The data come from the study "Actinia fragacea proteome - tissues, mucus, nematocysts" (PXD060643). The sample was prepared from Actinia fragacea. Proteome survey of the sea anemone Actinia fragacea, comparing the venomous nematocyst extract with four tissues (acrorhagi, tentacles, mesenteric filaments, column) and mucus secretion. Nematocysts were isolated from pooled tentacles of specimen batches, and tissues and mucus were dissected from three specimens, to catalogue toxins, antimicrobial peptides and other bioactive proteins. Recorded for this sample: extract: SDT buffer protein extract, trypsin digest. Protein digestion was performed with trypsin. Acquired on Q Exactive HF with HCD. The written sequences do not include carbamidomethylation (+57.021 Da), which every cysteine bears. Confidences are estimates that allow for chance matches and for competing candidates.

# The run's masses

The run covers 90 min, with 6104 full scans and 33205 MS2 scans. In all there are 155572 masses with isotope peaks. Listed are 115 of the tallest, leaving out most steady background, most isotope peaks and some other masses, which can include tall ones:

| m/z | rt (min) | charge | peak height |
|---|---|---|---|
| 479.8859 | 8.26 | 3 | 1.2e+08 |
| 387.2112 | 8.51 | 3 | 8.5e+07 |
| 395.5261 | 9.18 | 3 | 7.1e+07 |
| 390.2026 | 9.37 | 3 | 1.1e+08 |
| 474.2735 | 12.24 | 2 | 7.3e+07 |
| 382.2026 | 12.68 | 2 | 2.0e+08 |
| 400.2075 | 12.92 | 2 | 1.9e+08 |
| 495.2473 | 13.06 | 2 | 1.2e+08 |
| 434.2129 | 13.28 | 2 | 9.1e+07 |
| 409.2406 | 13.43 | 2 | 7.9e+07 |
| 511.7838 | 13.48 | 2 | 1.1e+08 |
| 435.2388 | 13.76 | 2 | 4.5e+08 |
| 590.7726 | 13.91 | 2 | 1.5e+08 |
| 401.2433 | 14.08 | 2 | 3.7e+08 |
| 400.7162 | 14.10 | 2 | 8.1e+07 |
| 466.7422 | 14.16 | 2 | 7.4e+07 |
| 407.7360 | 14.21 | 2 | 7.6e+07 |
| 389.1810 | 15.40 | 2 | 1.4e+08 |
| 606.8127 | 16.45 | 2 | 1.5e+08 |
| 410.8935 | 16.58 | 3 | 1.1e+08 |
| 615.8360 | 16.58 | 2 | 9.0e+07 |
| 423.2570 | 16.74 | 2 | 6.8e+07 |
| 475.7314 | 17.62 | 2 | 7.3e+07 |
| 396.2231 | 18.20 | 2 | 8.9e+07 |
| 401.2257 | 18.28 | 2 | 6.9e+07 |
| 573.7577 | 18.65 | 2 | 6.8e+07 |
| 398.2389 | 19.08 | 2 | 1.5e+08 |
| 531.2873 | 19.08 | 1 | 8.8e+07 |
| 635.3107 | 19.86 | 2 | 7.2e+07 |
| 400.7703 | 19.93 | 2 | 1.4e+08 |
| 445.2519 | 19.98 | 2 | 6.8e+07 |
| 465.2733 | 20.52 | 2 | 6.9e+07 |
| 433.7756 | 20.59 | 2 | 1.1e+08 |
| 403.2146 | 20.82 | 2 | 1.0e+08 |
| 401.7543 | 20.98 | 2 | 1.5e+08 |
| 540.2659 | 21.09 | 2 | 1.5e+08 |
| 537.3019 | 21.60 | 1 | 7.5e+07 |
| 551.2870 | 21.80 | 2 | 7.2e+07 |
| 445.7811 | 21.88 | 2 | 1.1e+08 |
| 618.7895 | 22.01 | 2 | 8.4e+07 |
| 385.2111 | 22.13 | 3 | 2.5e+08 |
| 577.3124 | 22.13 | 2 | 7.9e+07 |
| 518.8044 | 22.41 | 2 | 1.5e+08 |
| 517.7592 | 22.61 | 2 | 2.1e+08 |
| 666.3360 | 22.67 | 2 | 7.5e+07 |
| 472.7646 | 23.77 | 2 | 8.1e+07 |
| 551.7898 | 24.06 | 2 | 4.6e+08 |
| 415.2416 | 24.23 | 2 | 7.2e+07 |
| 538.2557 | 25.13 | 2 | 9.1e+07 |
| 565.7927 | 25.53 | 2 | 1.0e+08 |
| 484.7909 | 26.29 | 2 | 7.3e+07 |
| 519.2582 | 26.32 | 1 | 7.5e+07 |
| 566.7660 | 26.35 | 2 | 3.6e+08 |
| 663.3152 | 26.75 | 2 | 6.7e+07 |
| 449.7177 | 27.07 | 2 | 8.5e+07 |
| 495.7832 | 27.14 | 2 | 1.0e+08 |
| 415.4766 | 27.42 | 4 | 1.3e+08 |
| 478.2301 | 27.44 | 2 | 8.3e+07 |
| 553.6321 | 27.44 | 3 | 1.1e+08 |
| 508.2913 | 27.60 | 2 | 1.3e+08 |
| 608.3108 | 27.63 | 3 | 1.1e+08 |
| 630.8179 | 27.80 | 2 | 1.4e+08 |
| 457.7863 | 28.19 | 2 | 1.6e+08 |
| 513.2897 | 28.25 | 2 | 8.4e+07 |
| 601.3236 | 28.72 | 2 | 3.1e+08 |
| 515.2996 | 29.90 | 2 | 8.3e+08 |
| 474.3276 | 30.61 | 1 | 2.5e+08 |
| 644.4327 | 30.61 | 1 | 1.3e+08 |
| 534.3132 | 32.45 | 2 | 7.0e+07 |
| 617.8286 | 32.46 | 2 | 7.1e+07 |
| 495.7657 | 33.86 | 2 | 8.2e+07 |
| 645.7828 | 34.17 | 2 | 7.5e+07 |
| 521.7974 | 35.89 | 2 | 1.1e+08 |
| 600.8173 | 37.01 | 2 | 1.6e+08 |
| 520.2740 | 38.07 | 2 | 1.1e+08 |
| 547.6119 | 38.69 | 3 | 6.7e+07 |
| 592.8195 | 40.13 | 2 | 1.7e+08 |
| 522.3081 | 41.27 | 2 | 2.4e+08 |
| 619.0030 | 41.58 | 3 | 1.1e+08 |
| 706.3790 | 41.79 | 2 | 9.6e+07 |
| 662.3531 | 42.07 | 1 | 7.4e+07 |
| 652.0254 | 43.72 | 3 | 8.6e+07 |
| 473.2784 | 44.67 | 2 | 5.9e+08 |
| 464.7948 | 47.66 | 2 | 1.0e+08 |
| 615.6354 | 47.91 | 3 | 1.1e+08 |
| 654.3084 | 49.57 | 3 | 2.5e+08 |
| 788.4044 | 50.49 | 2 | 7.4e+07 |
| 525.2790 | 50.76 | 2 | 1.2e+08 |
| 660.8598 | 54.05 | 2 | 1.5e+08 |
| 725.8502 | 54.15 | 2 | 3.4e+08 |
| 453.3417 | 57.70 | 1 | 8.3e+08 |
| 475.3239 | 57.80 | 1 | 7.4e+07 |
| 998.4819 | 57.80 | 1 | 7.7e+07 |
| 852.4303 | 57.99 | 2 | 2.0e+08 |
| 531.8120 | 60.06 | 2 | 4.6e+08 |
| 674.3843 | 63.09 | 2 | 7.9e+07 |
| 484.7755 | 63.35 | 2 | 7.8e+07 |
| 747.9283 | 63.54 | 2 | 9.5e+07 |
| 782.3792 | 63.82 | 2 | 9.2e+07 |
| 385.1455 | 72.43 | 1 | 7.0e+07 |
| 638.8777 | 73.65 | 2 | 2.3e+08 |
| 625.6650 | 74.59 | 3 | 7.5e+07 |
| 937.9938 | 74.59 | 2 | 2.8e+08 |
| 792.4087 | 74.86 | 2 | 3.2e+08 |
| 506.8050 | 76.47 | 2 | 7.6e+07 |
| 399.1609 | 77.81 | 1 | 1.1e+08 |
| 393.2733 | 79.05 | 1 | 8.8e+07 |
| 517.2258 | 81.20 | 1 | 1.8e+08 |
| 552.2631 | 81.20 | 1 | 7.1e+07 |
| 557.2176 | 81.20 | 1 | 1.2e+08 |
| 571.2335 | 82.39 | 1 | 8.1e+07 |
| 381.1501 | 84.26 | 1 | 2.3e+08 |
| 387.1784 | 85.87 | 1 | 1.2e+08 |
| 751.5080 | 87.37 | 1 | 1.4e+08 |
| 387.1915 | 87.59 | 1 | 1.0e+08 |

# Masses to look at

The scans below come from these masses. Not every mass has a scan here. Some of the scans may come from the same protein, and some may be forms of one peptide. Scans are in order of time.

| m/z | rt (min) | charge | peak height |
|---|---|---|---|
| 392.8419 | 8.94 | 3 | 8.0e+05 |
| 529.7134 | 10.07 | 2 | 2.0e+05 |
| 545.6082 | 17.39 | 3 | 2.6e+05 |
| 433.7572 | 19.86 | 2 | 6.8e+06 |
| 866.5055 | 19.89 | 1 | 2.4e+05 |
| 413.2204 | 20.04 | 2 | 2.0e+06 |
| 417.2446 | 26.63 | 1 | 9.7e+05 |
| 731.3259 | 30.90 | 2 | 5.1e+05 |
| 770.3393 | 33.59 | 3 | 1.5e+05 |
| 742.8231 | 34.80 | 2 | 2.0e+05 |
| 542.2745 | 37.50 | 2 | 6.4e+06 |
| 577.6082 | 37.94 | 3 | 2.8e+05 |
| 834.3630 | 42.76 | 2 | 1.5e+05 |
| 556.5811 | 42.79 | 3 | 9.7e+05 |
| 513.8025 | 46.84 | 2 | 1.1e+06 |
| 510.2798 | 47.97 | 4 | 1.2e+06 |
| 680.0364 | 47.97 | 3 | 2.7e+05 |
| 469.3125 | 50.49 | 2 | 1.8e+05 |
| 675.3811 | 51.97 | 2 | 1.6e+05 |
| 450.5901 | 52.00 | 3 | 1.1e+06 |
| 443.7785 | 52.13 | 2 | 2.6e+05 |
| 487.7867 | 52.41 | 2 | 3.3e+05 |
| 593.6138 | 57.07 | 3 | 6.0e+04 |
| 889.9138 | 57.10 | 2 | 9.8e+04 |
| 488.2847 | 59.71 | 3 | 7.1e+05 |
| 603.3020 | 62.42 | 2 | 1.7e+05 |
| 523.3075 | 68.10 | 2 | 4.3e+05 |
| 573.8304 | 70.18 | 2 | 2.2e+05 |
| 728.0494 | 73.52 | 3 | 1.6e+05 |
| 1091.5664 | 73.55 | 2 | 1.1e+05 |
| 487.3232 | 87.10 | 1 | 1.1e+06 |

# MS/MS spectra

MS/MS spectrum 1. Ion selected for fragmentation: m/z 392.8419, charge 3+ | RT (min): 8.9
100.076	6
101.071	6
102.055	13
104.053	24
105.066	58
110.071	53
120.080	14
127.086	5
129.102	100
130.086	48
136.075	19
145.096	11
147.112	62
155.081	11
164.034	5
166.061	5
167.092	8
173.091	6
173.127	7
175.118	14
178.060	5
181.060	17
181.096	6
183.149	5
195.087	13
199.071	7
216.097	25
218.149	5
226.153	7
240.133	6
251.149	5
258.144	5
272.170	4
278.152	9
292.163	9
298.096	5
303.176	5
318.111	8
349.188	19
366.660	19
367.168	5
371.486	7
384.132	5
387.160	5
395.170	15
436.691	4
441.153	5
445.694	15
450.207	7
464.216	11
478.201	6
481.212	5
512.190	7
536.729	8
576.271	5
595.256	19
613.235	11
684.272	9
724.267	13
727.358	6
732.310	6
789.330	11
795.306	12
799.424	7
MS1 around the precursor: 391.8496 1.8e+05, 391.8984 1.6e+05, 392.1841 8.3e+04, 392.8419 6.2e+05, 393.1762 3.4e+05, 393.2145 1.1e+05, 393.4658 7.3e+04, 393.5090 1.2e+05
Suggested sequence: SQATGHMDAMK
Assignment confidence: 0.99
Other contenders: none
Peak annotations: [(101.071, "imm(Q)"), (104.053, "imm(M)"), (110.071, "imm(H)"), (129.102, "y1-18"), (130.086, "y1-17"), (145.096, "internal AT-28"), (147.112, "y1"), (155.081, "internal AT-18"), (167.092, "internal GH-28"), (173.091, "internal AT"), (195.087, "internal GH"), (199.071, "b2-17"), (216.097, "b2"), (278.152, "y2"), (318.111, "internal MDA"), (349.188, "y3"), (366.660, "y6^2"), (367.168, "internal ATGH"), (384.132, "internal HMD"), (395.170, "y7^2"), (436.691, "y8-18^2"), (441.153, "internal GHMD"), (445.694, "y8^2"), (464.216, "y4"), (481.212, "y9^2"), (536.729, "y10-17^2"), (595.256, "y5"), (732.310, "y6"), (789.330, "y7")]

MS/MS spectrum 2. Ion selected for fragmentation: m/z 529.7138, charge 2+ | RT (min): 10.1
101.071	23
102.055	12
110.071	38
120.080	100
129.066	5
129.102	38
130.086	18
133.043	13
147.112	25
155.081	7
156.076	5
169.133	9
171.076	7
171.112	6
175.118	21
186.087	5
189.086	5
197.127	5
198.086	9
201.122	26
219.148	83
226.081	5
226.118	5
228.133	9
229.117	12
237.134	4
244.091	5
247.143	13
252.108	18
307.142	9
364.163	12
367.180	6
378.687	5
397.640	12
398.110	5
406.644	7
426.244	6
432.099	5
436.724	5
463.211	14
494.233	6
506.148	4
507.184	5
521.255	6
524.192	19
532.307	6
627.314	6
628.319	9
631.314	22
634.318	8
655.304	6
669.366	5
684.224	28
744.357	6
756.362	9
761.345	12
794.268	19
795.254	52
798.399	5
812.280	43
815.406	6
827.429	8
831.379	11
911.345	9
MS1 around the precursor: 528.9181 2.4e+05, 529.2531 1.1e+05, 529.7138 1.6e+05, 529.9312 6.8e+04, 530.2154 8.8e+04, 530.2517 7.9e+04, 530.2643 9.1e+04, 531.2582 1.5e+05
Suggested sequence: FVQCCGCK
Assignment confidence: 0.99
Other contenders: none
Peak annotations: [(101.071, "imm(Q)"), (120.080, "imm(F)"), (129.102, "y1-18"), (130.086, "y1-17"), (133.043, "imm(C(cam))"), (147.112, "y1"), (219.148, "a2"), (228.133, "internal VQ"), (247.143, "b2"), (307.142, "y2"), (364.163, "y3"), (406.644, "y6^2"), (506.148, "internal QCCG"), (524.192, "y4"), (684.224, "y5"), (795.254, "y6-17"), (812.280, "y6"), (911.345, "y7")]

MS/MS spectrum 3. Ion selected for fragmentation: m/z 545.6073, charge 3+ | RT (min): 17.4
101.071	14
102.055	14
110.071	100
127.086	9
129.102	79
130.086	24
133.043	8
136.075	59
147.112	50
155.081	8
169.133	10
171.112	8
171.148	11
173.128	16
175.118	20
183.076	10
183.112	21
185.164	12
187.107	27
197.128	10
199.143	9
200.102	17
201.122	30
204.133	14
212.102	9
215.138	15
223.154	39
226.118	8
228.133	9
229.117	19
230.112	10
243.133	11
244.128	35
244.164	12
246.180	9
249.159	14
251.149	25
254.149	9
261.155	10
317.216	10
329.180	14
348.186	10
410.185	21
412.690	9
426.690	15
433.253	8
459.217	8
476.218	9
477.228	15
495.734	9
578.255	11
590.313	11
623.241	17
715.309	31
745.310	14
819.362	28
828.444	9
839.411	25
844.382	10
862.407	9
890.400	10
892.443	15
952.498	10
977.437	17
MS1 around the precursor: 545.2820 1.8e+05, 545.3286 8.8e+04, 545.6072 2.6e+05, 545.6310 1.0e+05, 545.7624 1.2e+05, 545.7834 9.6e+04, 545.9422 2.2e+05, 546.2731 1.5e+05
Suggested sequence: YLRPSQGNELESNK
Assignment confidence: 0.90
Other contenders: none
Peak annotations: [(101.071, "imm(Q)"), (102.055, "imm(E)"), (129.102, "y1-18"), (130.086, "y1-17"), (136.075, "imm(Y)"), (147.112, "y1"), (230.112, "y4-18^2"), (244.128, "y2-17"), (249.159, "a2"), (261.155, "y2"), (348.186, "y3"), (433.253, "b3"), (459.217, "y4-18"), (477.228, "y4"), (590.313, "y5")]

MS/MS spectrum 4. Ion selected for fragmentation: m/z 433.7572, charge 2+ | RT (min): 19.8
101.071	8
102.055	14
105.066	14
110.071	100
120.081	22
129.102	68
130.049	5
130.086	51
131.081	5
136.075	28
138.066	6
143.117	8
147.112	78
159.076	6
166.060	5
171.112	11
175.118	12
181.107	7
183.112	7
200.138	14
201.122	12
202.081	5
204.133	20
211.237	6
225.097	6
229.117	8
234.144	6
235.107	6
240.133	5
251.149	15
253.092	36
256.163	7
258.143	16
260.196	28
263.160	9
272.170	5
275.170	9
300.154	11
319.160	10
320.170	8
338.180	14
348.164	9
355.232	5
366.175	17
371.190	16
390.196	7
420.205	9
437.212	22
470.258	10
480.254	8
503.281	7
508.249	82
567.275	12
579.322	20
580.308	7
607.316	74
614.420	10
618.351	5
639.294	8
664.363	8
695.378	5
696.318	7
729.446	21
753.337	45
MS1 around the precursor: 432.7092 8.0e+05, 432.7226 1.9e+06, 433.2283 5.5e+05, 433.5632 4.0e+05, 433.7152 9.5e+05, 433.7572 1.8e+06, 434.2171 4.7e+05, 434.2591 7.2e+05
Suggested sequence: HDLAAVIK
Assignment confidence: 0.99
Other contenders: none
Peak annotations: [(110.071, "imm(H)"), (129.102, "y1-18"), (130.086, "y1-17"), (143.117, "internal AV-28"), (147.112, "y1"), (171.112, "internal AV"), (201.122, "internal DL-28"), (225.097, "a2"), (229.117, "internal DL"), (253.092, "b2"), (256.163, "internal LAA"), (260.196, "y2"), (300.154, "internal DLA"), (338.180, "a3"), (348.164, "b3-18"), (355.232, "internal LAAV"), (366.175, "b3"), (371.190, "internal DLAA"), (437.212, "b4"), (480.254, "a5"), (508.249, "b5"), (579.322, "a6"), (607.316, "b6"), (614.420, "y6"), (729.446, "y7")]

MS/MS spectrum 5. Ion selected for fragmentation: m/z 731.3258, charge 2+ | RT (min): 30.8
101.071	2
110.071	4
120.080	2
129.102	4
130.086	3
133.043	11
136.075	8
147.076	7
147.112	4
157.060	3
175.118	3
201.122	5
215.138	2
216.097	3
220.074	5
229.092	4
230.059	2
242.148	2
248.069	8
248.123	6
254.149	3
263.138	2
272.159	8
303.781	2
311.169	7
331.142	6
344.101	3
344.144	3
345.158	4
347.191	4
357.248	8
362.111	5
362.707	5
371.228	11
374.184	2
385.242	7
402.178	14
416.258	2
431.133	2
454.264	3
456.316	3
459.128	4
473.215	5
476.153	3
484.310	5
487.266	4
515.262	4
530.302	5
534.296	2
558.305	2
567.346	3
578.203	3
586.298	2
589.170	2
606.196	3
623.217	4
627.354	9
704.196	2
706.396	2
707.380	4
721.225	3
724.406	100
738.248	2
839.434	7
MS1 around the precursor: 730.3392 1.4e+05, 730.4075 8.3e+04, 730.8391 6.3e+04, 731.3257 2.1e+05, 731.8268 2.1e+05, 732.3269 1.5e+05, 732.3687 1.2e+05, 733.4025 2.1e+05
Suggested sequence: CSNNFDPPGGLQR
Assignment confidence: 0.99
Other contenders: none
Peak annotations: [(101.071, "imm(Q)"), (120.080, "imm(F)"), (133.043, "a1"), (175.118, "y1"), (220.074, "a2"), (229.092, "internal NN"), (230.059, "b2-18"), (242.148, "internal LQ"), (248.069, "b2"), (344.101, "b3-18"), (362.111, "b3"), (362.707, "y7^2"), (416.258, "y3"), (459.128, "b4-17"), (476.153, "b4"), (530.302, "y5"), (606.196, "b5-17"), (623.217, "b5"), (627.354, "y6"), (707.380, "y7-17"), (721.225, "b6-17"), (724.406, "y7"), (738.248, "b6"), (839.434, "y8")]

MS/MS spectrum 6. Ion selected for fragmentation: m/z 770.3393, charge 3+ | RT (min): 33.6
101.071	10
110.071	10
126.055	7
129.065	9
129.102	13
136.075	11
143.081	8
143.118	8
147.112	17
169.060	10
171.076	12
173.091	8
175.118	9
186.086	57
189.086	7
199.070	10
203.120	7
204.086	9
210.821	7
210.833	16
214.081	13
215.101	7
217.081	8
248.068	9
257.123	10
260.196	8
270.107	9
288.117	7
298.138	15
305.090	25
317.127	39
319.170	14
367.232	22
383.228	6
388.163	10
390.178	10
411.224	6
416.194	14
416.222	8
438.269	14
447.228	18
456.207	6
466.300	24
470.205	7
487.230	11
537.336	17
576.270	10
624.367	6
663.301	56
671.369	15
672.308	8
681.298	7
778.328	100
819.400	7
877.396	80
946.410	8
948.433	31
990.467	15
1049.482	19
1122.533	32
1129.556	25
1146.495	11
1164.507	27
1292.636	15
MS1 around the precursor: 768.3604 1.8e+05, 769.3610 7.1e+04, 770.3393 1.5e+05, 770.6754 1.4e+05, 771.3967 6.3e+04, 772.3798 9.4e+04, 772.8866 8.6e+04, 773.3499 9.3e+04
Suggested sequence: GQMVAGQGETSVDTAVDSEQSGR
Assignment confidence: 0.90
Other contenders: none
Peak annotations: [(101.071, "imm(Q)"), (129.065, "internal AG"), (169.060, "b2-17"), (171.076, "internal TS-18"), (173.091, "internal TA"), (175.118, "y1"), (186.086, "b2"), (189.086, "internal TS"), (199.070, "internal DT-18"), (215.101, "internal VD"), (217.081, "internal DT"), (257.123, "internal AGQ"), (270.107, "internal GET-18"), (288.117, "internal GET"), (317.127, "b3"), (319.170, "y3"), (416.194, "b4"), (447.228, "y4"), (470.205, "b5-17"), (487.230, "b5"), (576.270, "y5"), (663.301, "y6"), (672.308, "b7"), (778.328, "y7"), (877.396, "y8"), (948.433, "y9"), (1049.482, "y10"), (1146.495, "y11-18"), (1164.507, "y11")]

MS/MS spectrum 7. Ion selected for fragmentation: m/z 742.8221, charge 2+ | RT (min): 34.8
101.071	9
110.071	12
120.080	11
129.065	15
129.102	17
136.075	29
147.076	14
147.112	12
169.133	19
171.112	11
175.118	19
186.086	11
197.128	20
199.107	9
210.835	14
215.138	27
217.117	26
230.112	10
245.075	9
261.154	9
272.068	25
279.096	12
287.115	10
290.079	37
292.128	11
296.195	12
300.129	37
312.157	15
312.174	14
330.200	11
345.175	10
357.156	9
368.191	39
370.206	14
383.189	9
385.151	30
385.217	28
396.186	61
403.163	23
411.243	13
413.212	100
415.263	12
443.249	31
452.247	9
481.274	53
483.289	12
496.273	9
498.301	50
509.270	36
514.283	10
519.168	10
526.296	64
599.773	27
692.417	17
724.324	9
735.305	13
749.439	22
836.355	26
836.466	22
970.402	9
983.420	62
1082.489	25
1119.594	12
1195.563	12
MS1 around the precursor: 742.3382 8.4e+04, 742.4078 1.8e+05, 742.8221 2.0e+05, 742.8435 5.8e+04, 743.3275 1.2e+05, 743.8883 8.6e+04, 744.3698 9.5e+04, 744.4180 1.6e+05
Suggested sequence: ECLVFTCDQANK
Assignment confidence: 0.90
Other contenders: none
Peak annotations: [(101.071, "imm(Q)"), (120.080, "imm(F)"), (129.102, "y1-18"), (147.112, "y1"), (261.154, "y2"), (272.068, "b2-18"), (290.079, "b2"), (385.151, "b3-18"), (403.163, "b3"), (735.305, "y6"), (836.355, "y7"), (983.420, "y8"), (1082.489, "y9"), (1195.563, "y10")]

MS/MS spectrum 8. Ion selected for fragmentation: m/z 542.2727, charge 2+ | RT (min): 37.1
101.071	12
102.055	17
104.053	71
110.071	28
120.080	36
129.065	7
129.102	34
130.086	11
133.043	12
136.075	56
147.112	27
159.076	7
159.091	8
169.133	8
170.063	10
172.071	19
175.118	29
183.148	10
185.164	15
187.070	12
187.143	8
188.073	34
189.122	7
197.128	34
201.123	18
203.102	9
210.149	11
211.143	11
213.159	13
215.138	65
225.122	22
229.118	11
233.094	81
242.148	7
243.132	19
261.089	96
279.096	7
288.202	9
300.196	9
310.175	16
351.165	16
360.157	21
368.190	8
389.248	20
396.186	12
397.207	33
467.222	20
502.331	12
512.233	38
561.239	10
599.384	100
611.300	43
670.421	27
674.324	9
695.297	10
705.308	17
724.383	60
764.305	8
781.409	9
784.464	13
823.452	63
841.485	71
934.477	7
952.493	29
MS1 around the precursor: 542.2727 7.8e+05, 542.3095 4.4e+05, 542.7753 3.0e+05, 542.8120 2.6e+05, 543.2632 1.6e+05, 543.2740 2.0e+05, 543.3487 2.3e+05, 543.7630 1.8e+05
Suggested sequence: MEVLVDSYK
Assignment confidence: 0.99
Other contenders: none
Peak annotations: [(102.055, "imm(E)"), (104.053, "imm(M)"), (129.102, "y1-18"), (130.086, "y1-17"), (136.075, "imm(Y)"), (147.112, "y1"), (185.164, "internal VL-28"), (201.123, "internal EV-28"), (213.159, "internal VL"), (229.118, "internal EV"), (233.094, "a2"), (261.089, "b2"), (310.175, "y2"), (360.157, "b3"), (397.207, "y3"), (512.233, "y4"), (611.300, "y5"), (724.383, "y6"), (823.452, "y7"), (934.477, "y8-18"), (952.493, "y8")]
Further peaks fit a co-eluting peptide: ELGNAPLTIR, 2+, precursor 542.31. Ions: y1 175.118, b2 243.132, y2 288.202, y3 389.248, y4 502.331, y5 599.384, y6 670.421, y7 784.464, y8 841.485

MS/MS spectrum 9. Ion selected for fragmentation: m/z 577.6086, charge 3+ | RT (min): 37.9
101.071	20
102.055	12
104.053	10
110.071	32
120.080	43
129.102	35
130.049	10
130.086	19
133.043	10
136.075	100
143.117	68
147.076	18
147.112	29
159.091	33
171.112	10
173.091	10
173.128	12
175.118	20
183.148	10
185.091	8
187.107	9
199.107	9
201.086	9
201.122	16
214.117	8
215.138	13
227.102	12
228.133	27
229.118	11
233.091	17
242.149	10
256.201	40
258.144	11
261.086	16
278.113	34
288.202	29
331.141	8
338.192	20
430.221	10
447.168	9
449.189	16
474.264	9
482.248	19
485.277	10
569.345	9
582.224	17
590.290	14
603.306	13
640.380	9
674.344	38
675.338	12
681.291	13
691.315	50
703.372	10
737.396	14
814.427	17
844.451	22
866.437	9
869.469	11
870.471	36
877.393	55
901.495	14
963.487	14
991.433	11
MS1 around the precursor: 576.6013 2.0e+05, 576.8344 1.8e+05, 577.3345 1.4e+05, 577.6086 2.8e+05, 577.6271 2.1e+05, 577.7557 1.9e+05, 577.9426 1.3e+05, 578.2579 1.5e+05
Suggested sequence: GHDNTGVSPEWYLQK
Assignment confidence: 0.90
Other contenders: none
Peak annotations: [(101.071, "imm(Q)"), (102.055, "imm(E)"), (110.071, "imm(H)"), (129.102, "y1-18"), (130.086, "y1-17"), (136.075, "imm(Y)"), (147.112, "y1"), (159.091, "imm(W)"), (258.144, "y2-17"), (482.248, "y7^2"), (582.224, "b6"), (681.291, "b7"), (737.396, "y5"), (866.437, "y6"), (963.487, "y7")]

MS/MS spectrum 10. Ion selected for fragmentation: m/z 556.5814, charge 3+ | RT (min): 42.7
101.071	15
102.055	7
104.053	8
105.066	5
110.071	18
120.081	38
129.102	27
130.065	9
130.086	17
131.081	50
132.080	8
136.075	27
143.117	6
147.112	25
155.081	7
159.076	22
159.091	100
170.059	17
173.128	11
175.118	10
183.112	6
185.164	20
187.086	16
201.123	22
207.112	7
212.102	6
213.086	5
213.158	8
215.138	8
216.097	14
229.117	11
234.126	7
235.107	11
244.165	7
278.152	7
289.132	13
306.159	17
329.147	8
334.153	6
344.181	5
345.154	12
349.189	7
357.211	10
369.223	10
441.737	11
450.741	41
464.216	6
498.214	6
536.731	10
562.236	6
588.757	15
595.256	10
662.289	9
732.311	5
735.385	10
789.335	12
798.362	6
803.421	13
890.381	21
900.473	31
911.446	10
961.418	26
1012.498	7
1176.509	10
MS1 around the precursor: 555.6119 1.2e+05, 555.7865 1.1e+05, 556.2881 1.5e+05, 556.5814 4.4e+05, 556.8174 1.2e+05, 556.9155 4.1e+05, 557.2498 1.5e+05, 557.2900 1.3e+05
Against scan 1, this peptide measures about 491.22 Da heavier. The peaks in common include that scan's y1, y2, y3, y4, y5, y6 and y7.
Suggested sequence: SAWFSQATGHMDAMK
Assignment confidence: 0.99
Other contenders: none
Peak annotations: [(101.071, "imm(Q)"), (104.053, "imm(M)"), (110.071, "imm(H)"), (120.081, "imm(F)"), (129.102, "y1-18"), (130.086, "y1-17"), (131.081, "a2"), (147.112, "y1"), (159.076, "b2"), (159.091, "imm(W)"), (207.112, "internal FS-28"), (216.097, "internal SQ"), (235.107, "internal FS"), (278.152, "y2"), (306.159, "internal WF-28"), (334.153, "internal WF"), (345.154, "b3"), (349.189, "y3"), (464.216, "y4"), (536.731, "y10-17^2"), (588.757, "y11^2"), (595.256, "y5"), (662.289, "y12^2"), (732.311, "y6"), (789.335, "y7"), (890.381, "y8"), (961.418, "y9"), (1176.509, "y11")]

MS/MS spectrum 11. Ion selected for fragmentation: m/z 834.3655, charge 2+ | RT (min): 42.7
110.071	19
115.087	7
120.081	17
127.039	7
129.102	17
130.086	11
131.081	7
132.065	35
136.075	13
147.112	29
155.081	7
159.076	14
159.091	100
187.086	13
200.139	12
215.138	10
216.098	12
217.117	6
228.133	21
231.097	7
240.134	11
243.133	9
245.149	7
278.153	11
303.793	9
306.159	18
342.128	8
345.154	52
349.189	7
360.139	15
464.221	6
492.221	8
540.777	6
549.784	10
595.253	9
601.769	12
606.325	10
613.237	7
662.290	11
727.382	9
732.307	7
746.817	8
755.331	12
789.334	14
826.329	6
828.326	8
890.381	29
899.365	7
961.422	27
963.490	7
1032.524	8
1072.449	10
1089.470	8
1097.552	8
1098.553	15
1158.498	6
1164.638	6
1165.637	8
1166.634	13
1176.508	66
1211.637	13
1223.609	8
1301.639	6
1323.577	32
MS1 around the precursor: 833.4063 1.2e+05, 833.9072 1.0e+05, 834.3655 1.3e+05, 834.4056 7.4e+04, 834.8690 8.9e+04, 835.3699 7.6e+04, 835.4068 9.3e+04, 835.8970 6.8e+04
Same neutral mass as scan 10, in a different charge state and at about the same time. Shared peaks include that scan's y3, y5, y6, y7, y8, y9, y11 and y12^2.
Suggested sequence: SAWFSQATGHMDAMK
Assignment confidence: 0.99
Other contenders: none
Peak annotations: [(110.071, "imm(H)"), (120.081, "imm(F)"), (129.102, "y1-18"), (130.086, "y1-17"), (131.081, "a2"), (147.112, "y1"), (159.076, "b2"), (159.091, "imm(W)"), (216.098, "internal SQ"), (278.153, "y2"), (345.154, "b3"), (349.189, "y3"), (492.221, "b4"), (595.253, "y5"), (662.290, "y12^2"), (732.307, "y6"), (746.817, "y13-17^2"), (755.331, "y13^2"), (789.334, "y7"), (890.381, "y8"), (961.422, "y9"), (1072.449, "y10-17"), (1089.470, "y10"), (1158.498, "y11-18"), (1176.508, "y11"), (1323.577, "y12")]

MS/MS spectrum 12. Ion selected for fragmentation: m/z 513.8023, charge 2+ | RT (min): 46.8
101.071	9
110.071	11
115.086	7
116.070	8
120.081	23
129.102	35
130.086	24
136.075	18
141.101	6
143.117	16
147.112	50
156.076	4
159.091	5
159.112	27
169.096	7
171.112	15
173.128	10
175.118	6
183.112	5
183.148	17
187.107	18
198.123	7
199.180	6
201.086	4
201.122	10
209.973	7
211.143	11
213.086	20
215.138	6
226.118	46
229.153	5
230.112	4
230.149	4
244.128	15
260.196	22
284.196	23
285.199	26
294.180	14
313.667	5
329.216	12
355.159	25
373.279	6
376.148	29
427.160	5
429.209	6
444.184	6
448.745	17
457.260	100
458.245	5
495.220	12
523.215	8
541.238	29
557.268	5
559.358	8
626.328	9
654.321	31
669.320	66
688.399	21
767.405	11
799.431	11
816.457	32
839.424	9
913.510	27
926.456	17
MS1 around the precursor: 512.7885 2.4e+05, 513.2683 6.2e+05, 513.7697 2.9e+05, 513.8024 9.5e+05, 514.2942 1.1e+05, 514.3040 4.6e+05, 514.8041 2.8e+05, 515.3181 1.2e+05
Suggested sequence: IPQEWIIK
Assignment confidence: 0.99
Other contenders: none
Peak annotations: [(101.071, "imm(Q)"), (129.102, "y1-18"), (130.086, "y1-17"), (147.112, "y1"), (159.091, "imm(W)"), (183.148, "a2"), (211.143, "b2"), (260.196, "y2"), (355.159, "internal PQE"), (373.279, "y3"), (429.209, "internal EWI"), (444.184, "internal QEW"), (448.745, "y7-17^2"), (457.260, "y7^2"), (541.238, "internal PQEW"), (557.268, "internal QEWI"), (559.358, "y4"), (626.328, "a5"), (654.321, "b5"), (688.399, "y5"), (767.405, "b6"), (799.431, "y6-17"), (816.457, "y6"), (913.510, "y7")]

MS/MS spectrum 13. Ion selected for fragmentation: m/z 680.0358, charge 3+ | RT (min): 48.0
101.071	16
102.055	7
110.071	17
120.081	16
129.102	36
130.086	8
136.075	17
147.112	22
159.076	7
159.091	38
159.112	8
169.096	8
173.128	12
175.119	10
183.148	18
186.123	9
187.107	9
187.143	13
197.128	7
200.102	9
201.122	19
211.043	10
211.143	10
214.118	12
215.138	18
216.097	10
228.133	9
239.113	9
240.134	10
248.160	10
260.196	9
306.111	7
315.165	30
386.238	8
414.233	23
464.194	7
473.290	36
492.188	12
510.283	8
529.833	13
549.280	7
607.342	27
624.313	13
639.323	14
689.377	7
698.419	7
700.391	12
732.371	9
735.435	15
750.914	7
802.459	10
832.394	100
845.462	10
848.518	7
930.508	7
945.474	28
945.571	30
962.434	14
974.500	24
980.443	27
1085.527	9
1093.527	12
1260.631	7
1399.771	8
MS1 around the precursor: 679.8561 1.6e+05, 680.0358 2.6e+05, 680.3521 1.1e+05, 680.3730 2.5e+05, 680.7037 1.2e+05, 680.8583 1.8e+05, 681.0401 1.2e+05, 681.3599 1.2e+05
Suggested sequence: LTWHTPEDIPIKPVYTK
Assignment confidence: 0.99
Other contenders: none
Peak annotations: [(102.055, "imm(E)"), (110.071, "imm(H)"), (129.102, "y1-18"), (130.086, "y1-17"), (136.075, "imm(Y)"), (147.112, "y1"), (159.091, "imm(W)"), (187.143, "a2"), (197.128, "b2-18"), (215.138, "b2"), (248.160, "y2"), (473.290, "y8^2"), (529.833, "y9^2"), (607.342, "y5"), (639.323, "b5"), (698.419, "internal PIKPVY"), (700.391, "y12^2"), (735.435, "y6"), (750.914, "y13^2"), (848.518, "y7"), (945.571, "y8"), (962.434, "b8-18"), (980.443, "b8"), (1093.527, "b9"), (1399.771, "y12")]

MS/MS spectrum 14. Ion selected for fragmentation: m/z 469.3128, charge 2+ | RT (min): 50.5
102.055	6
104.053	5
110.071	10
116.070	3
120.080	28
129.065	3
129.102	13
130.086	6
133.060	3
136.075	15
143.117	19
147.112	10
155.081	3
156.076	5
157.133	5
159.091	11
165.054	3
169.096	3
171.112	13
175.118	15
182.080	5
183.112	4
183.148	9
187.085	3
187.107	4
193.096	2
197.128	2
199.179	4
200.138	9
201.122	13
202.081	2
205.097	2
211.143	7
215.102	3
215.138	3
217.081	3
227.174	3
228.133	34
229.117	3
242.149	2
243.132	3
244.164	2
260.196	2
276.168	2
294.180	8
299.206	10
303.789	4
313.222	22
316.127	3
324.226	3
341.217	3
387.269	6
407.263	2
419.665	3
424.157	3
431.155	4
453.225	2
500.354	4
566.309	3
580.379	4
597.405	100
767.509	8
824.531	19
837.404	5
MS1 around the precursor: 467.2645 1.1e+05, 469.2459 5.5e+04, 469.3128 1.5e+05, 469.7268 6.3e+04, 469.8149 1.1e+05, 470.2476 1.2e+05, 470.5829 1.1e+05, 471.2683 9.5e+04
Suggested sequence: LGGIPIIVR
Assignment confidence: 0.99
Other contenders: none
Peak annotations: [(143.117, "a2"), (171.112, "b2"), (175.118, "y1"), (183.148, "internal IP-28"), (199.179, "internal II-28"), (200.138, "a3"), (211.143, "internal IP"), (227.174, "internal II"), (228.133, "b3"), (299.206, "y5^2"), (313.222, "a4"), (324.226, "internal IPI"), (341.217, "b4"), (387.269, "y3"), (500.354, "y4"), (580.379, "y5-17"), (597.405, "y5"), (767.509, "y7"), (824.531, "y8")]

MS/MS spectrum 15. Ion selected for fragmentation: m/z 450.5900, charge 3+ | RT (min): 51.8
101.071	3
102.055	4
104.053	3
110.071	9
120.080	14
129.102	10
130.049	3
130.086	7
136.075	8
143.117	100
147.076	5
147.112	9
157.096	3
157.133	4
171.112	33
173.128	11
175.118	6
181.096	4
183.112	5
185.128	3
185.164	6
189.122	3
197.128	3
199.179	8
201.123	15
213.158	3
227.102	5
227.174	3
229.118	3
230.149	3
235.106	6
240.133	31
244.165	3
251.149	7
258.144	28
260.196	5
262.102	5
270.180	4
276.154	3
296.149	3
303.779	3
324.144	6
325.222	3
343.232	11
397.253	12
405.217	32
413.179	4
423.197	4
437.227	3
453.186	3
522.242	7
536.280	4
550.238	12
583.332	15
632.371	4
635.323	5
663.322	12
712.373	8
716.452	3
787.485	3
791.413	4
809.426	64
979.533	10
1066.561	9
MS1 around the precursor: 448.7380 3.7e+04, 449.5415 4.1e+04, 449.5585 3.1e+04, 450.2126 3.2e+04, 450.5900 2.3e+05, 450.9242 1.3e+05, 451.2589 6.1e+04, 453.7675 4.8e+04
Suggested sequence: AVLSGIPEWHLK
Assignment confidence: 0.99
Other contenders: none
Peak annotations: [(102.055, "imm(E)"), (110.071, "imm(H)"), (129.102, "y1-18"), (130.086, "y1-17"), (143.117, "a2"), (147.112, "y1"), (171.112, "b2"), (173.128, "internal LS-28"), (183.112, "internal LS-18"), (185.164, "internal VL-28"), (201.123, "internal LS"), (213.158, "internal VL"), (227.102, "internal PE"), (240.133, "internal LSG-18"), (251.149, "internal HL"), (258.144, "internal LSG"), (260.196, "y2"), (296.149, "internal WH-28"), (324.144, "internal WH"), (397.253, "y3"), (405.217, "y6^2"), (413.179, "internal PEW"), (437.227, "internal WHL"), (453.186, "internal EWH"), (550.238, "internal PEWH"), (583.332, "y4"), (663.322, "internal PEWHL"), (712.373, "y5"), (791.413, "y6-18"), (809.426, "y6"), (979.533, "y8"), (1066.561, "y9")]

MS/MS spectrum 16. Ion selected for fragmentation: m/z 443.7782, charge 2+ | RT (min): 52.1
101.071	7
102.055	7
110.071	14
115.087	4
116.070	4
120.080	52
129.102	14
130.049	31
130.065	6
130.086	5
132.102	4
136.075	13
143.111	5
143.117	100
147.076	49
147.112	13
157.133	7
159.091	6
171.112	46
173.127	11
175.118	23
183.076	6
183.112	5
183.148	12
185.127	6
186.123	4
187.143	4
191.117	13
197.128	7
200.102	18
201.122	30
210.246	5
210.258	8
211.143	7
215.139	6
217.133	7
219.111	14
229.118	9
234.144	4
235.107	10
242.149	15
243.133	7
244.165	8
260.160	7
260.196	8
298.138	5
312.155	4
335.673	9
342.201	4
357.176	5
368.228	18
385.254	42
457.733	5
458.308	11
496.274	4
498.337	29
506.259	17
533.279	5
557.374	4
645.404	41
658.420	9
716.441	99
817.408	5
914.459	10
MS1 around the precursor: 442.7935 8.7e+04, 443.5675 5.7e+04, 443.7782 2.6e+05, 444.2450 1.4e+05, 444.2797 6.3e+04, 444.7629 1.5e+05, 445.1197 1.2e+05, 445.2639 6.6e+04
Suggested sequence: GIAFIPIR
Assignment confidence: 0.99
Other contenders: none
Peak annotations: [(120.080, "imm(F)"), (143.117, "a2"), (157.133, "internal IA-28"), (171.112, "b2"), (175.118, "y1"), (183.148, "internal IP-28"), (185.127, "internal IA"), (191.117, "internal AF-28"), (211.143, "internal IP"), (219.111, "internal AF"), (242.149, "b3"), (368.228, "y3-17"), (385.254, "y3"), (498.337, "y4"), (645.404, "y5"), (716.441, "y6")]

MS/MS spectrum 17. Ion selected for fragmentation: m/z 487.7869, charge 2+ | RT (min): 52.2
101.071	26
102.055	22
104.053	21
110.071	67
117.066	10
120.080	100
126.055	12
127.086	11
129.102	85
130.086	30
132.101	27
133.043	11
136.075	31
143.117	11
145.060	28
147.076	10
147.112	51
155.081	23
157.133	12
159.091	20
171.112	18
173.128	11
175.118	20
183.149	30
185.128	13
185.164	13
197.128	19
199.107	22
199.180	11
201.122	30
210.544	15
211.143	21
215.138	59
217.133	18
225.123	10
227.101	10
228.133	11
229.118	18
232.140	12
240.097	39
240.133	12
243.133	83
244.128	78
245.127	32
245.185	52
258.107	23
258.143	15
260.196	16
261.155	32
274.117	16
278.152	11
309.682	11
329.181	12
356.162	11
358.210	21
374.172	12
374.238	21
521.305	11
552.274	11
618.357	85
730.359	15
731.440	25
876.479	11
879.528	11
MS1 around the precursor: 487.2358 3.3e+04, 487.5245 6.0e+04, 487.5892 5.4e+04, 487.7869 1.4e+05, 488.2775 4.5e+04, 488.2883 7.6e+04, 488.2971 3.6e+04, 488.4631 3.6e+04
Suggested sequence: SGVLPFLNK
Assignment confidence: 0.98
Other contenders: none
Peak annotations: [(117.066, "a2"), (120.080, "imm(F)"), (129.102, "y1-18"), (130.086, "y1-17"), (145.060, "b2"), (147.112, "y1"), (244.128, "b3"), (261.155, "y2"), (309.682, "y5^2"), (358.210, "internal LPF"), (374.238, "y3"), (521.305, "y4"), (618.357, "y5"), (731.440, "y6")]

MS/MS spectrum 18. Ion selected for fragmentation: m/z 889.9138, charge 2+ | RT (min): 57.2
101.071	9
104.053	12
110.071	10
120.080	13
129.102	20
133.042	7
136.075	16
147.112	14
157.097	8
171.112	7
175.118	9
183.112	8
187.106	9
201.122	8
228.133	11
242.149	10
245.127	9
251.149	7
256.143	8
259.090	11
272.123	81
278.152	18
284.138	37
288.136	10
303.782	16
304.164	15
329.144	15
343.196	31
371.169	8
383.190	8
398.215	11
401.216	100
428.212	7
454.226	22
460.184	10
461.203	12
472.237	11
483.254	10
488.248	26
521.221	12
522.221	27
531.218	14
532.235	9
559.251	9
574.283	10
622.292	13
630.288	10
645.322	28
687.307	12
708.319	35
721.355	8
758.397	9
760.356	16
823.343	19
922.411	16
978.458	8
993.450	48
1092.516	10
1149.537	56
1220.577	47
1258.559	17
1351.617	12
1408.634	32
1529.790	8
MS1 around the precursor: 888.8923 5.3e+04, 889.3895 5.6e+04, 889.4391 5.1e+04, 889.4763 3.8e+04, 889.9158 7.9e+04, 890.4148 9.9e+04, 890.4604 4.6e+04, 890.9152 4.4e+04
Suggested sequence: VGDVGMAGVAVDSVEDMK
Assignment confidence: 0.99
Other contenders: none
Peak annotations: [(104.053, "imm(M)"), (129.102, "a2"), (147.112, "y1"), (157.097, "b2"), (171.112, "internal VA"), (187.106, "internal SV"), (228.133, "internal AGV"), (272.123, "b3"), (278.152, "y2"), (288.136, "internal VGM"), (329.144, "internal GDVG"), (428.212, "b5"), (522.221, "y4"), (559.251, "b6"), (630.288, "b7"), (687.307, "b8"), (708.319, "y6"), (823.343, "y7"), (922.411, "y8"), (993.450, "y9"), (1092.516, "y10"), (1149.537, "y11"), (1220.577, "y12"), (1351.617, "y13"), (1408.634, "y14")]

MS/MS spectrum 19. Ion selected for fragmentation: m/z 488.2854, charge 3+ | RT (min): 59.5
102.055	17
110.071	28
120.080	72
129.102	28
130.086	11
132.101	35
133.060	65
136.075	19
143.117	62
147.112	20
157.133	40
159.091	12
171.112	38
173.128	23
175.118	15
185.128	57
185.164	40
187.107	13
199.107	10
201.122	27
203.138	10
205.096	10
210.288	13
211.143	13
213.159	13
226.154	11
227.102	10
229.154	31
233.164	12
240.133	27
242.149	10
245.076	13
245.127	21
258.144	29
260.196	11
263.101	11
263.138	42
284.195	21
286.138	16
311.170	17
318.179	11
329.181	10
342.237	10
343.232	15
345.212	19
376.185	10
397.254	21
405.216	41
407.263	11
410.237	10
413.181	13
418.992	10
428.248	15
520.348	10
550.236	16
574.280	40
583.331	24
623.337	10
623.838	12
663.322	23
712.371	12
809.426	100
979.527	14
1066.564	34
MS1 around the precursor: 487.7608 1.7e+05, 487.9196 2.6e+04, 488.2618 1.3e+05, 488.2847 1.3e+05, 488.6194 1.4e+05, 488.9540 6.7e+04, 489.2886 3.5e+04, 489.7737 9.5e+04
Against scan 15, the neutral mass is about 113.09 Da heavier. The peaks in common include that scan's y2, y3, y4, y5, y6, y6^2, y8 and y9. Moved by the same mass: that scan's b2 to 284.195 (b3 here).
Suggested sequence: IAVLSGIPEWHLK
Assignment confidence: 0.99
Other contenders: none
Peak annotations: [(102.055, "imm(E)"), (110.071, "imm(H)"), (129.102, "y1-18"), (130.086, "y1-17"), (147.112, "y1"), (157.133, "a2"), (159.091, "imm(W)"), (185.128, "b2"), (240.133, "internal LSG-18"), (258.144, "internal LSG"), (260.196, "y2"), (284.195, "b3"), (397.254, "y3"), (405.216, "y6^2"), (413.181, "internal PEW"), (550.236, "internal PEWH"), (583.331, "y4"), (663.322, "internal PEWHL"), (712.371, "y5"), (809.426, "y6"), (979.527, "y8"), (1066.564, "y9")]

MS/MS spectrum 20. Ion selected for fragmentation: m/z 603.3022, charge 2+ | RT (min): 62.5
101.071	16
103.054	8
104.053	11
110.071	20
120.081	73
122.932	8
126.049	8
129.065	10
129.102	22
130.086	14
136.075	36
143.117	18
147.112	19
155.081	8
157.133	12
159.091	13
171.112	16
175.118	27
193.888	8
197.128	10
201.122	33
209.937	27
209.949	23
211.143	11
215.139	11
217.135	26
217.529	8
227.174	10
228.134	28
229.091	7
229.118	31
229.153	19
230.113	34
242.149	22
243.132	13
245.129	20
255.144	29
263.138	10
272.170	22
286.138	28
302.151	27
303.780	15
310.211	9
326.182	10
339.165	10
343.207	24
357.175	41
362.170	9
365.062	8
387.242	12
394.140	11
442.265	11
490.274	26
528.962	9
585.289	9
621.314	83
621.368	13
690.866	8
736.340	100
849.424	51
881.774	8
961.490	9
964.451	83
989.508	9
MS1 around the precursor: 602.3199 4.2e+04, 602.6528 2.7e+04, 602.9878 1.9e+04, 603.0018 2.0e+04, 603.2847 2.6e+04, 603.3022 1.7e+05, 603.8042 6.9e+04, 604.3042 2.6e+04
Suggested sequence: AGLDIDMFAPR
Assignment confidence: 0.99
Other contenders: none
Peak annotations: [(101.071, "a2"), (104.053, "imm(M)"), (120.081, "imm(F)"), (129.065, "b2"), (143.117, "internal GL-28"), (171.112, "internal GL"), (175.118, "y1"), (201.122, "internal LD-28"), (229.118, "internal LD"), (242.149, "b3"), (255.144, "y2-17"), (272.170, "y2"), (286.138, "internal GLD"), (326.182, "y3-17"), (339.165, "b4-18"), (343.207, "y3"), (357.175, "b4"), (394.140, "internal DMF"), (490.274, "y4"), (585.289, "b6"), (621.314, "y5"), (736.340, "y6"), (849.424, "y7"), (964.451, "y8")]

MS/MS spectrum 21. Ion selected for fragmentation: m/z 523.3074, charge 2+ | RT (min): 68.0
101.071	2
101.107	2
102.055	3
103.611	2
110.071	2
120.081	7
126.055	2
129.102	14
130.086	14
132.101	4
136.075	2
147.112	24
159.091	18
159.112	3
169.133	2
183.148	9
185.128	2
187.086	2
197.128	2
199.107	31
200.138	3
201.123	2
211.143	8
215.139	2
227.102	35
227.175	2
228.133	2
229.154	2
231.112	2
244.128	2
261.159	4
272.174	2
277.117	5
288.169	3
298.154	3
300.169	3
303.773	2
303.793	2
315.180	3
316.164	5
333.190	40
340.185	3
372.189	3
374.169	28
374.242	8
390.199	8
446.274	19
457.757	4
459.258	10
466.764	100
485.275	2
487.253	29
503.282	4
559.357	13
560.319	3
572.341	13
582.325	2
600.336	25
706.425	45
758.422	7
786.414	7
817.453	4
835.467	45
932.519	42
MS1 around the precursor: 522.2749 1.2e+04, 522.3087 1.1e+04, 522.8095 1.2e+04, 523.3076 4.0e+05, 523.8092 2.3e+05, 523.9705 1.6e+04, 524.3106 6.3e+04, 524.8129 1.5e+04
Suggested sequence: IPEFLLWK
Assignment confidence: 0.99
Other contenders: none
Peak annotations: [(101.107, "imm(K)"), (102.055, "imm(E)"), (120.081, "imm(F)"), (129.102, "y1-18"), (130.086, "y1-17"), (147.112, "y1"), (159.091, "imm(W)"), (183.148, "a2"), (199.107, "internal PE-28"), (211.143, "b2"), (227.102, "internal PE"), (227.175, "internal LL"), (261.159, "internal FL"), (272.174, "internal LW-28"), (277.117, "internal EF"), (300.169, "internal LW"), (315.180, "y2-18"), (316.164, "y2-17"), (333.190, "y2"), (340.185, "b3"), (372.189, "internal EFL-18"), (374.169, "internal PEF"), (374.242, "internal FLL"), (390.199, "internal EFL"), (446.274, "y3"), (457.757, "y7-18^2"), (459.258, "a4"), (466.764, "y7^2"), (487.253, "b4"), (503.282, "internal EFLL"), (559.357, "y4"), (560.319, "internal FLLW"), (572.341, "a5"), (582.325, "b5-18"), (600.336, "b5"), (706.425, "y5"), (786.414, "internal PEFLLW"), (817.453, "y6-18"), (835.467, "y6"), (932.519, "y7")]

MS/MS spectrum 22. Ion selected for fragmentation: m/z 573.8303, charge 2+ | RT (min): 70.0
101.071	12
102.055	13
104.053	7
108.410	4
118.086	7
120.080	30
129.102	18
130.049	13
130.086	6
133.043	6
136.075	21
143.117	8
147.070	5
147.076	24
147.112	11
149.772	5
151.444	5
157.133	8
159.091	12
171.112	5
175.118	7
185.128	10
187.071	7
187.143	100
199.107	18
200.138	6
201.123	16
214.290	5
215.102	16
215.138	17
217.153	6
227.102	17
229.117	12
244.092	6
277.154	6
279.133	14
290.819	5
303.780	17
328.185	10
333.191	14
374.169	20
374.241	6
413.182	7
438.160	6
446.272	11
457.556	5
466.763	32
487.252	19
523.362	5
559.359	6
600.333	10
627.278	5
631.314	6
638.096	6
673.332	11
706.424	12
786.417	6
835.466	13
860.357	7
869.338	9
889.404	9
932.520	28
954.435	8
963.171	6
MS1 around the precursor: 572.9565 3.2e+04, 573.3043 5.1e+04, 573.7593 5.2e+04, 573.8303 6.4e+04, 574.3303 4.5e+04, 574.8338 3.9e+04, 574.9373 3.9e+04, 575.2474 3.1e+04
Compared with scan 21, this peptide measures about 101.05 Da heavier. Shared peaks include scan 21's y1, y2, y3, y4, y5, y6, y7 and y7^2.
Suggested sequence: TIPEFLLWK
Assignment confidence: 0.99
Other contenders: none
Peak annotations: [(102.055, "imm(E)"), (120.080, "imm(F)"), (129.102, "y1-18"), (130.086, "y1-17"), (147.112, "y1"), (159.091, "imm(W)"), (187.143, "a2"), (215.138, "b2"), (333.191, "y2"), (374.169, "internal PEF"), (374.241, "internal FLL"), (446.272, "y3"), (466.763, "y7^2"), (487.252, "internal IPEF"), (559.359, "y4"), (600.333, "internal PEFLL"), (706.424, "y5"), (786.417, "internal PEFLLW"), (835.466, "y6"), (932.520, "y7")]

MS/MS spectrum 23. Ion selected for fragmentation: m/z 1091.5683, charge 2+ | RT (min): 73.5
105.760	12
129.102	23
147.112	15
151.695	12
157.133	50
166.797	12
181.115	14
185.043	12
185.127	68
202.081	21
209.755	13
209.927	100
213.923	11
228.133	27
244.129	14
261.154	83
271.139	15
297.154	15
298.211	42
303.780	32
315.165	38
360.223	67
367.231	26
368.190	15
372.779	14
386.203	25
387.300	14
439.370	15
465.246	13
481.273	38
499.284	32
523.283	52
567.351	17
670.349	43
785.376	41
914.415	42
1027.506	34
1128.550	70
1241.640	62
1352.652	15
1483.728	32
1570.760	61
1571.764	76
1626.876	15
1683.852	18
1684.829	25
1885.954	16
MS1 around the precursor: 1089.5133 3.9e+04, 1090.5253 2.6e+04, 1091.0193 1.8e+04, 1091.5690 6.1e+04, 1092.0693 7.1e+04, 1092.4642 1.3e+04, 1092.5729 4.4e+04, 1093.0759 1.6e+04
Suggested sequence: AIINSLSNQLTLEDFYVNK
Assignment confidence: 0.99
Other contenders: none
Peak annotations: [(129.102, "y1-18"), (147.112, "y1"), (157.133, "a2"), (185.127, "b2"), (202.081, "internal NS"), (228.133, "internal IN"), (244.129, "y2-17"), (261.154, "y2"), (297.154, "internal INS-18"), (298.211, "b3"), (315.165, "internal INS"), (360.223, "y3"), (481.273, "b5-18"), (499.284, "b5"), (523.283, "y4"), (670.349, "y5"), (785.376, "y6"), (914.415, "y7"), (1027.506, "y8"), (1128.550, "y9"), (1241.640, "y10"), (1352.652, "y11-17"), (1483.728, "y12"), (1570.760, "y13"), (1571.764, "y13+i"), (1683.852, "y14")]

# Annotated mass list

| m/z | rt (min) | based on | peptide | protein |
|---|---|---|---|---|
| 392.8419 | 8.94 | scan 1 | SQATGHMDAMK | Uncharacterized protein LOC116291996 (A0A6P8HGW9) |
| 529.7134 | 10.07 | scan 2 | FVQCCGCK | Cohesin subunit SA-2-like (A0A6P8HS38) |
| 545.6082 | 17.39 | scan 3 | YLRPSQGNELESNK | Lipoxygenase homology domain-containing protein 1-like (A0A6P8J4E4) |
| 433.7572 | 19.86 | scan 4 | HDLAAVIK | non-specific serine/threonine protein kinase (A0A6P8HHR5) |
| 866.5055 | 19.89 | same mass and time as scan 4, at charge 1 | HDLAAVIK | non-specific serine/threonine protein kinase (A0A6P8HHR5) |
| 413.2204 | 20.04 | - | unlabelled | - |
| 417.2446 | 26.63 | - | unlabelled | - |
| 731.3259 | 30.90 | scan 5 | CSNNFDPPGGLQR | Uncharacterized protein LOC116291996 (A0A6P8HGW9) |
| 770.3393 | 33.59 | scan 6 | GQMVAGQGETSVDTAVDSEQSGR | NADH dehydrogenase [ubiquinone] iron-sulfur protein 4, mitochondrial (A0A6P8I6V3) |
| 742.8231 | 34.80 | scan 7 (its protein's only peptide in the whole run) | ECLVFTCDQANK | Protein MIS12 homolog (A0A6P8IN85) (rests on one peptide) |
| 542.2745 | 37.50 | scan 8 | MEVLVDSYK | non-specific serine/threonine protein kinase (A0A6P8HHR5) |
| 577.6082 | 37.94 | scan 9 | GHDNTGVSPEWYLQK | Lipoxygenase homology domain-containing protein 1-like (A0A6P8J4E4) |
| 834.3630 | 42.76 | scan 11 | SAWFSQATGHMDAMK | Uncharacterized protein LOC116291996 (A0A6P8HGW9) |
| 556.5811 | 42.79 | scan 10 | SAWFSQATGHMDAMK | Uncharacterized protein LOC116291996 (A0A6P8HGW9) |
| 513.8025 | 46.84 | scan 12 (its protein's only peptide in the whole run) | IPQEWIIK | Adipocyte plasma membrane-associated protein-like (A0A6P8IXU7) (rests on one peptide) |
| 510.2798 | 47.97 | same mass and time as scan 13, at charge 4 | LTWHTPEDIPIKPVYTK | methylmalonyl-CoA mutase (A0A6P8I564) |
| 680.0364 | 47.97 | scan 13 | LTWHTPEDIPIKPVYTK | methylmalonyl-CoA mutase (A0A6P8I564) |
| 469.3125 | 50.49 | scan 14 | LGGIPIIVR | Lipoxygenase homology domain-containing protein 1-like (A0A6P8J4E4) |
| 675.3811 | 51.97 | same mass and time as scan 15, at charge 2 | AVLSGIPEWHLK | NADH dehydrogenase [ubiquinone] iron-sulfur protein 4, mitochondrial (A0A6P8I6V3) |
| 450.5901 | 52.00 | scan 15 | AVLSGIPEWHLK | NADH dehydrogenase [ubiquinone] iron-sulfur protein 4, mitochondrial (A0A6P8I6V3) |
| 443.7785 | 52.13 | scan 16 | GIAFIPIR | Adenine phosphoribosyltransferase (A0A6P8H6U0) |
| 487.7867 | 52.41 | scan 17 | SGVLPFLNK | Cohesin subunit SA-2-like (A0A6P8HS38) |
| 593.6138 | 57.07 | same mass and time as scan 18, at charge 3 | VGDVGMAGVAVDSVEDMK | methylmalonyl-CoA mutase (A0A6P8I564) |
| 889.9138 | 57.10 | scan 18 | VGDVGMAGVAVDSVEDMK | methylmalonyl-CoA mutase (A0A6P8I564) |
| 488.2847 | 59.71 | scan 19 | IAVLSGIPEWHLK | NADH dehydrogenase [ubiquinone] iron-sulfur protein 4, mitochondrial (A0A6P8I6V3) |
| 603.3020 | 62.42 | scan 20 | AGLDIDMFAPR | methylmalonyl-CoA mutase (A0A6P8I564) |
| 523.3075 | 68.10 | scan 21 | IPEFLLWK | non-specific serine/threonine protein kinase (A0A6P8HHR5) |
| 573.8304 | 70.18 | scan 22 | TIPEFLLWK | non-specific serine/threonine protein kinase (A0A6P8HHR5) |
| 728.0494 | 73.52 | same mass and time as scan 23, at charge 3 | AIINSLSNQLTLEDFYVNK | non-specific serine/threonine protein kinase (A0A6P8HHR5) |
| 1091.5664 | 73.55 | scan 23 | AIINSLSNQLTLEDFYVNK | non-specific serine/threonine protein kinase (A0A6P8HHR5) |
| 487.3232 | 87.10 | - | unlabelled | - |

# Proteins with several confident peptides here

- Scans 1, 5, 10 and 11: 3 peptides of Uncharacterized protein LOC116291996 (LOC116291996, A0A6P8HGW9, Actinia tenebrosa). These scans cover residues 42-54 and 284-298 of its 382 residues.
- Scans 2 and 17: 2 peptides of Cohesin subunit SA-2-like (LOC116292354, A0A6P8HS38, Actinia tenebrosa). These scans cover residues 201-208 and 1104-1112 of its 1364 residues.
- Scans 3, 9 and 14: 3 peptides of Lipoxygenase homology domain-containing protein 1-like (LOC116308302, A0A6P8J4E4, Actinia tenebrosa). These scans cover residues 733-746, 1244-1258 and 1874-1882 of its 2472 residues.
- Scans 4, 8, 21, 22 and 23: 5 peptides of non-specific serine/threonine protein kinase (LOC116292725, A0A6P8HHR5, Actinia tenebrosa). These scans cover residues 69-87, 180-188, 191-198 and 300-308 of its 315 residues.
- Scans 6, 15 and 19: 3 peptides of NADH dehydrogenase [ubiquinone] iron-sulfur protein 4, mitochondrial (LOC116296806, A0A6P8I6V3, Actinia tenebrosa). These scans cover residues 32-67 of its 169 residues.
- Scans 13, 18 and 20: 3 peptides of methylmalonyl-CoA mutase (LOC116299207, A0A6P8I564, Actinia tenebrosa). These scans cover residues 54-70, 149-166 and 289-299 of its 746 residues.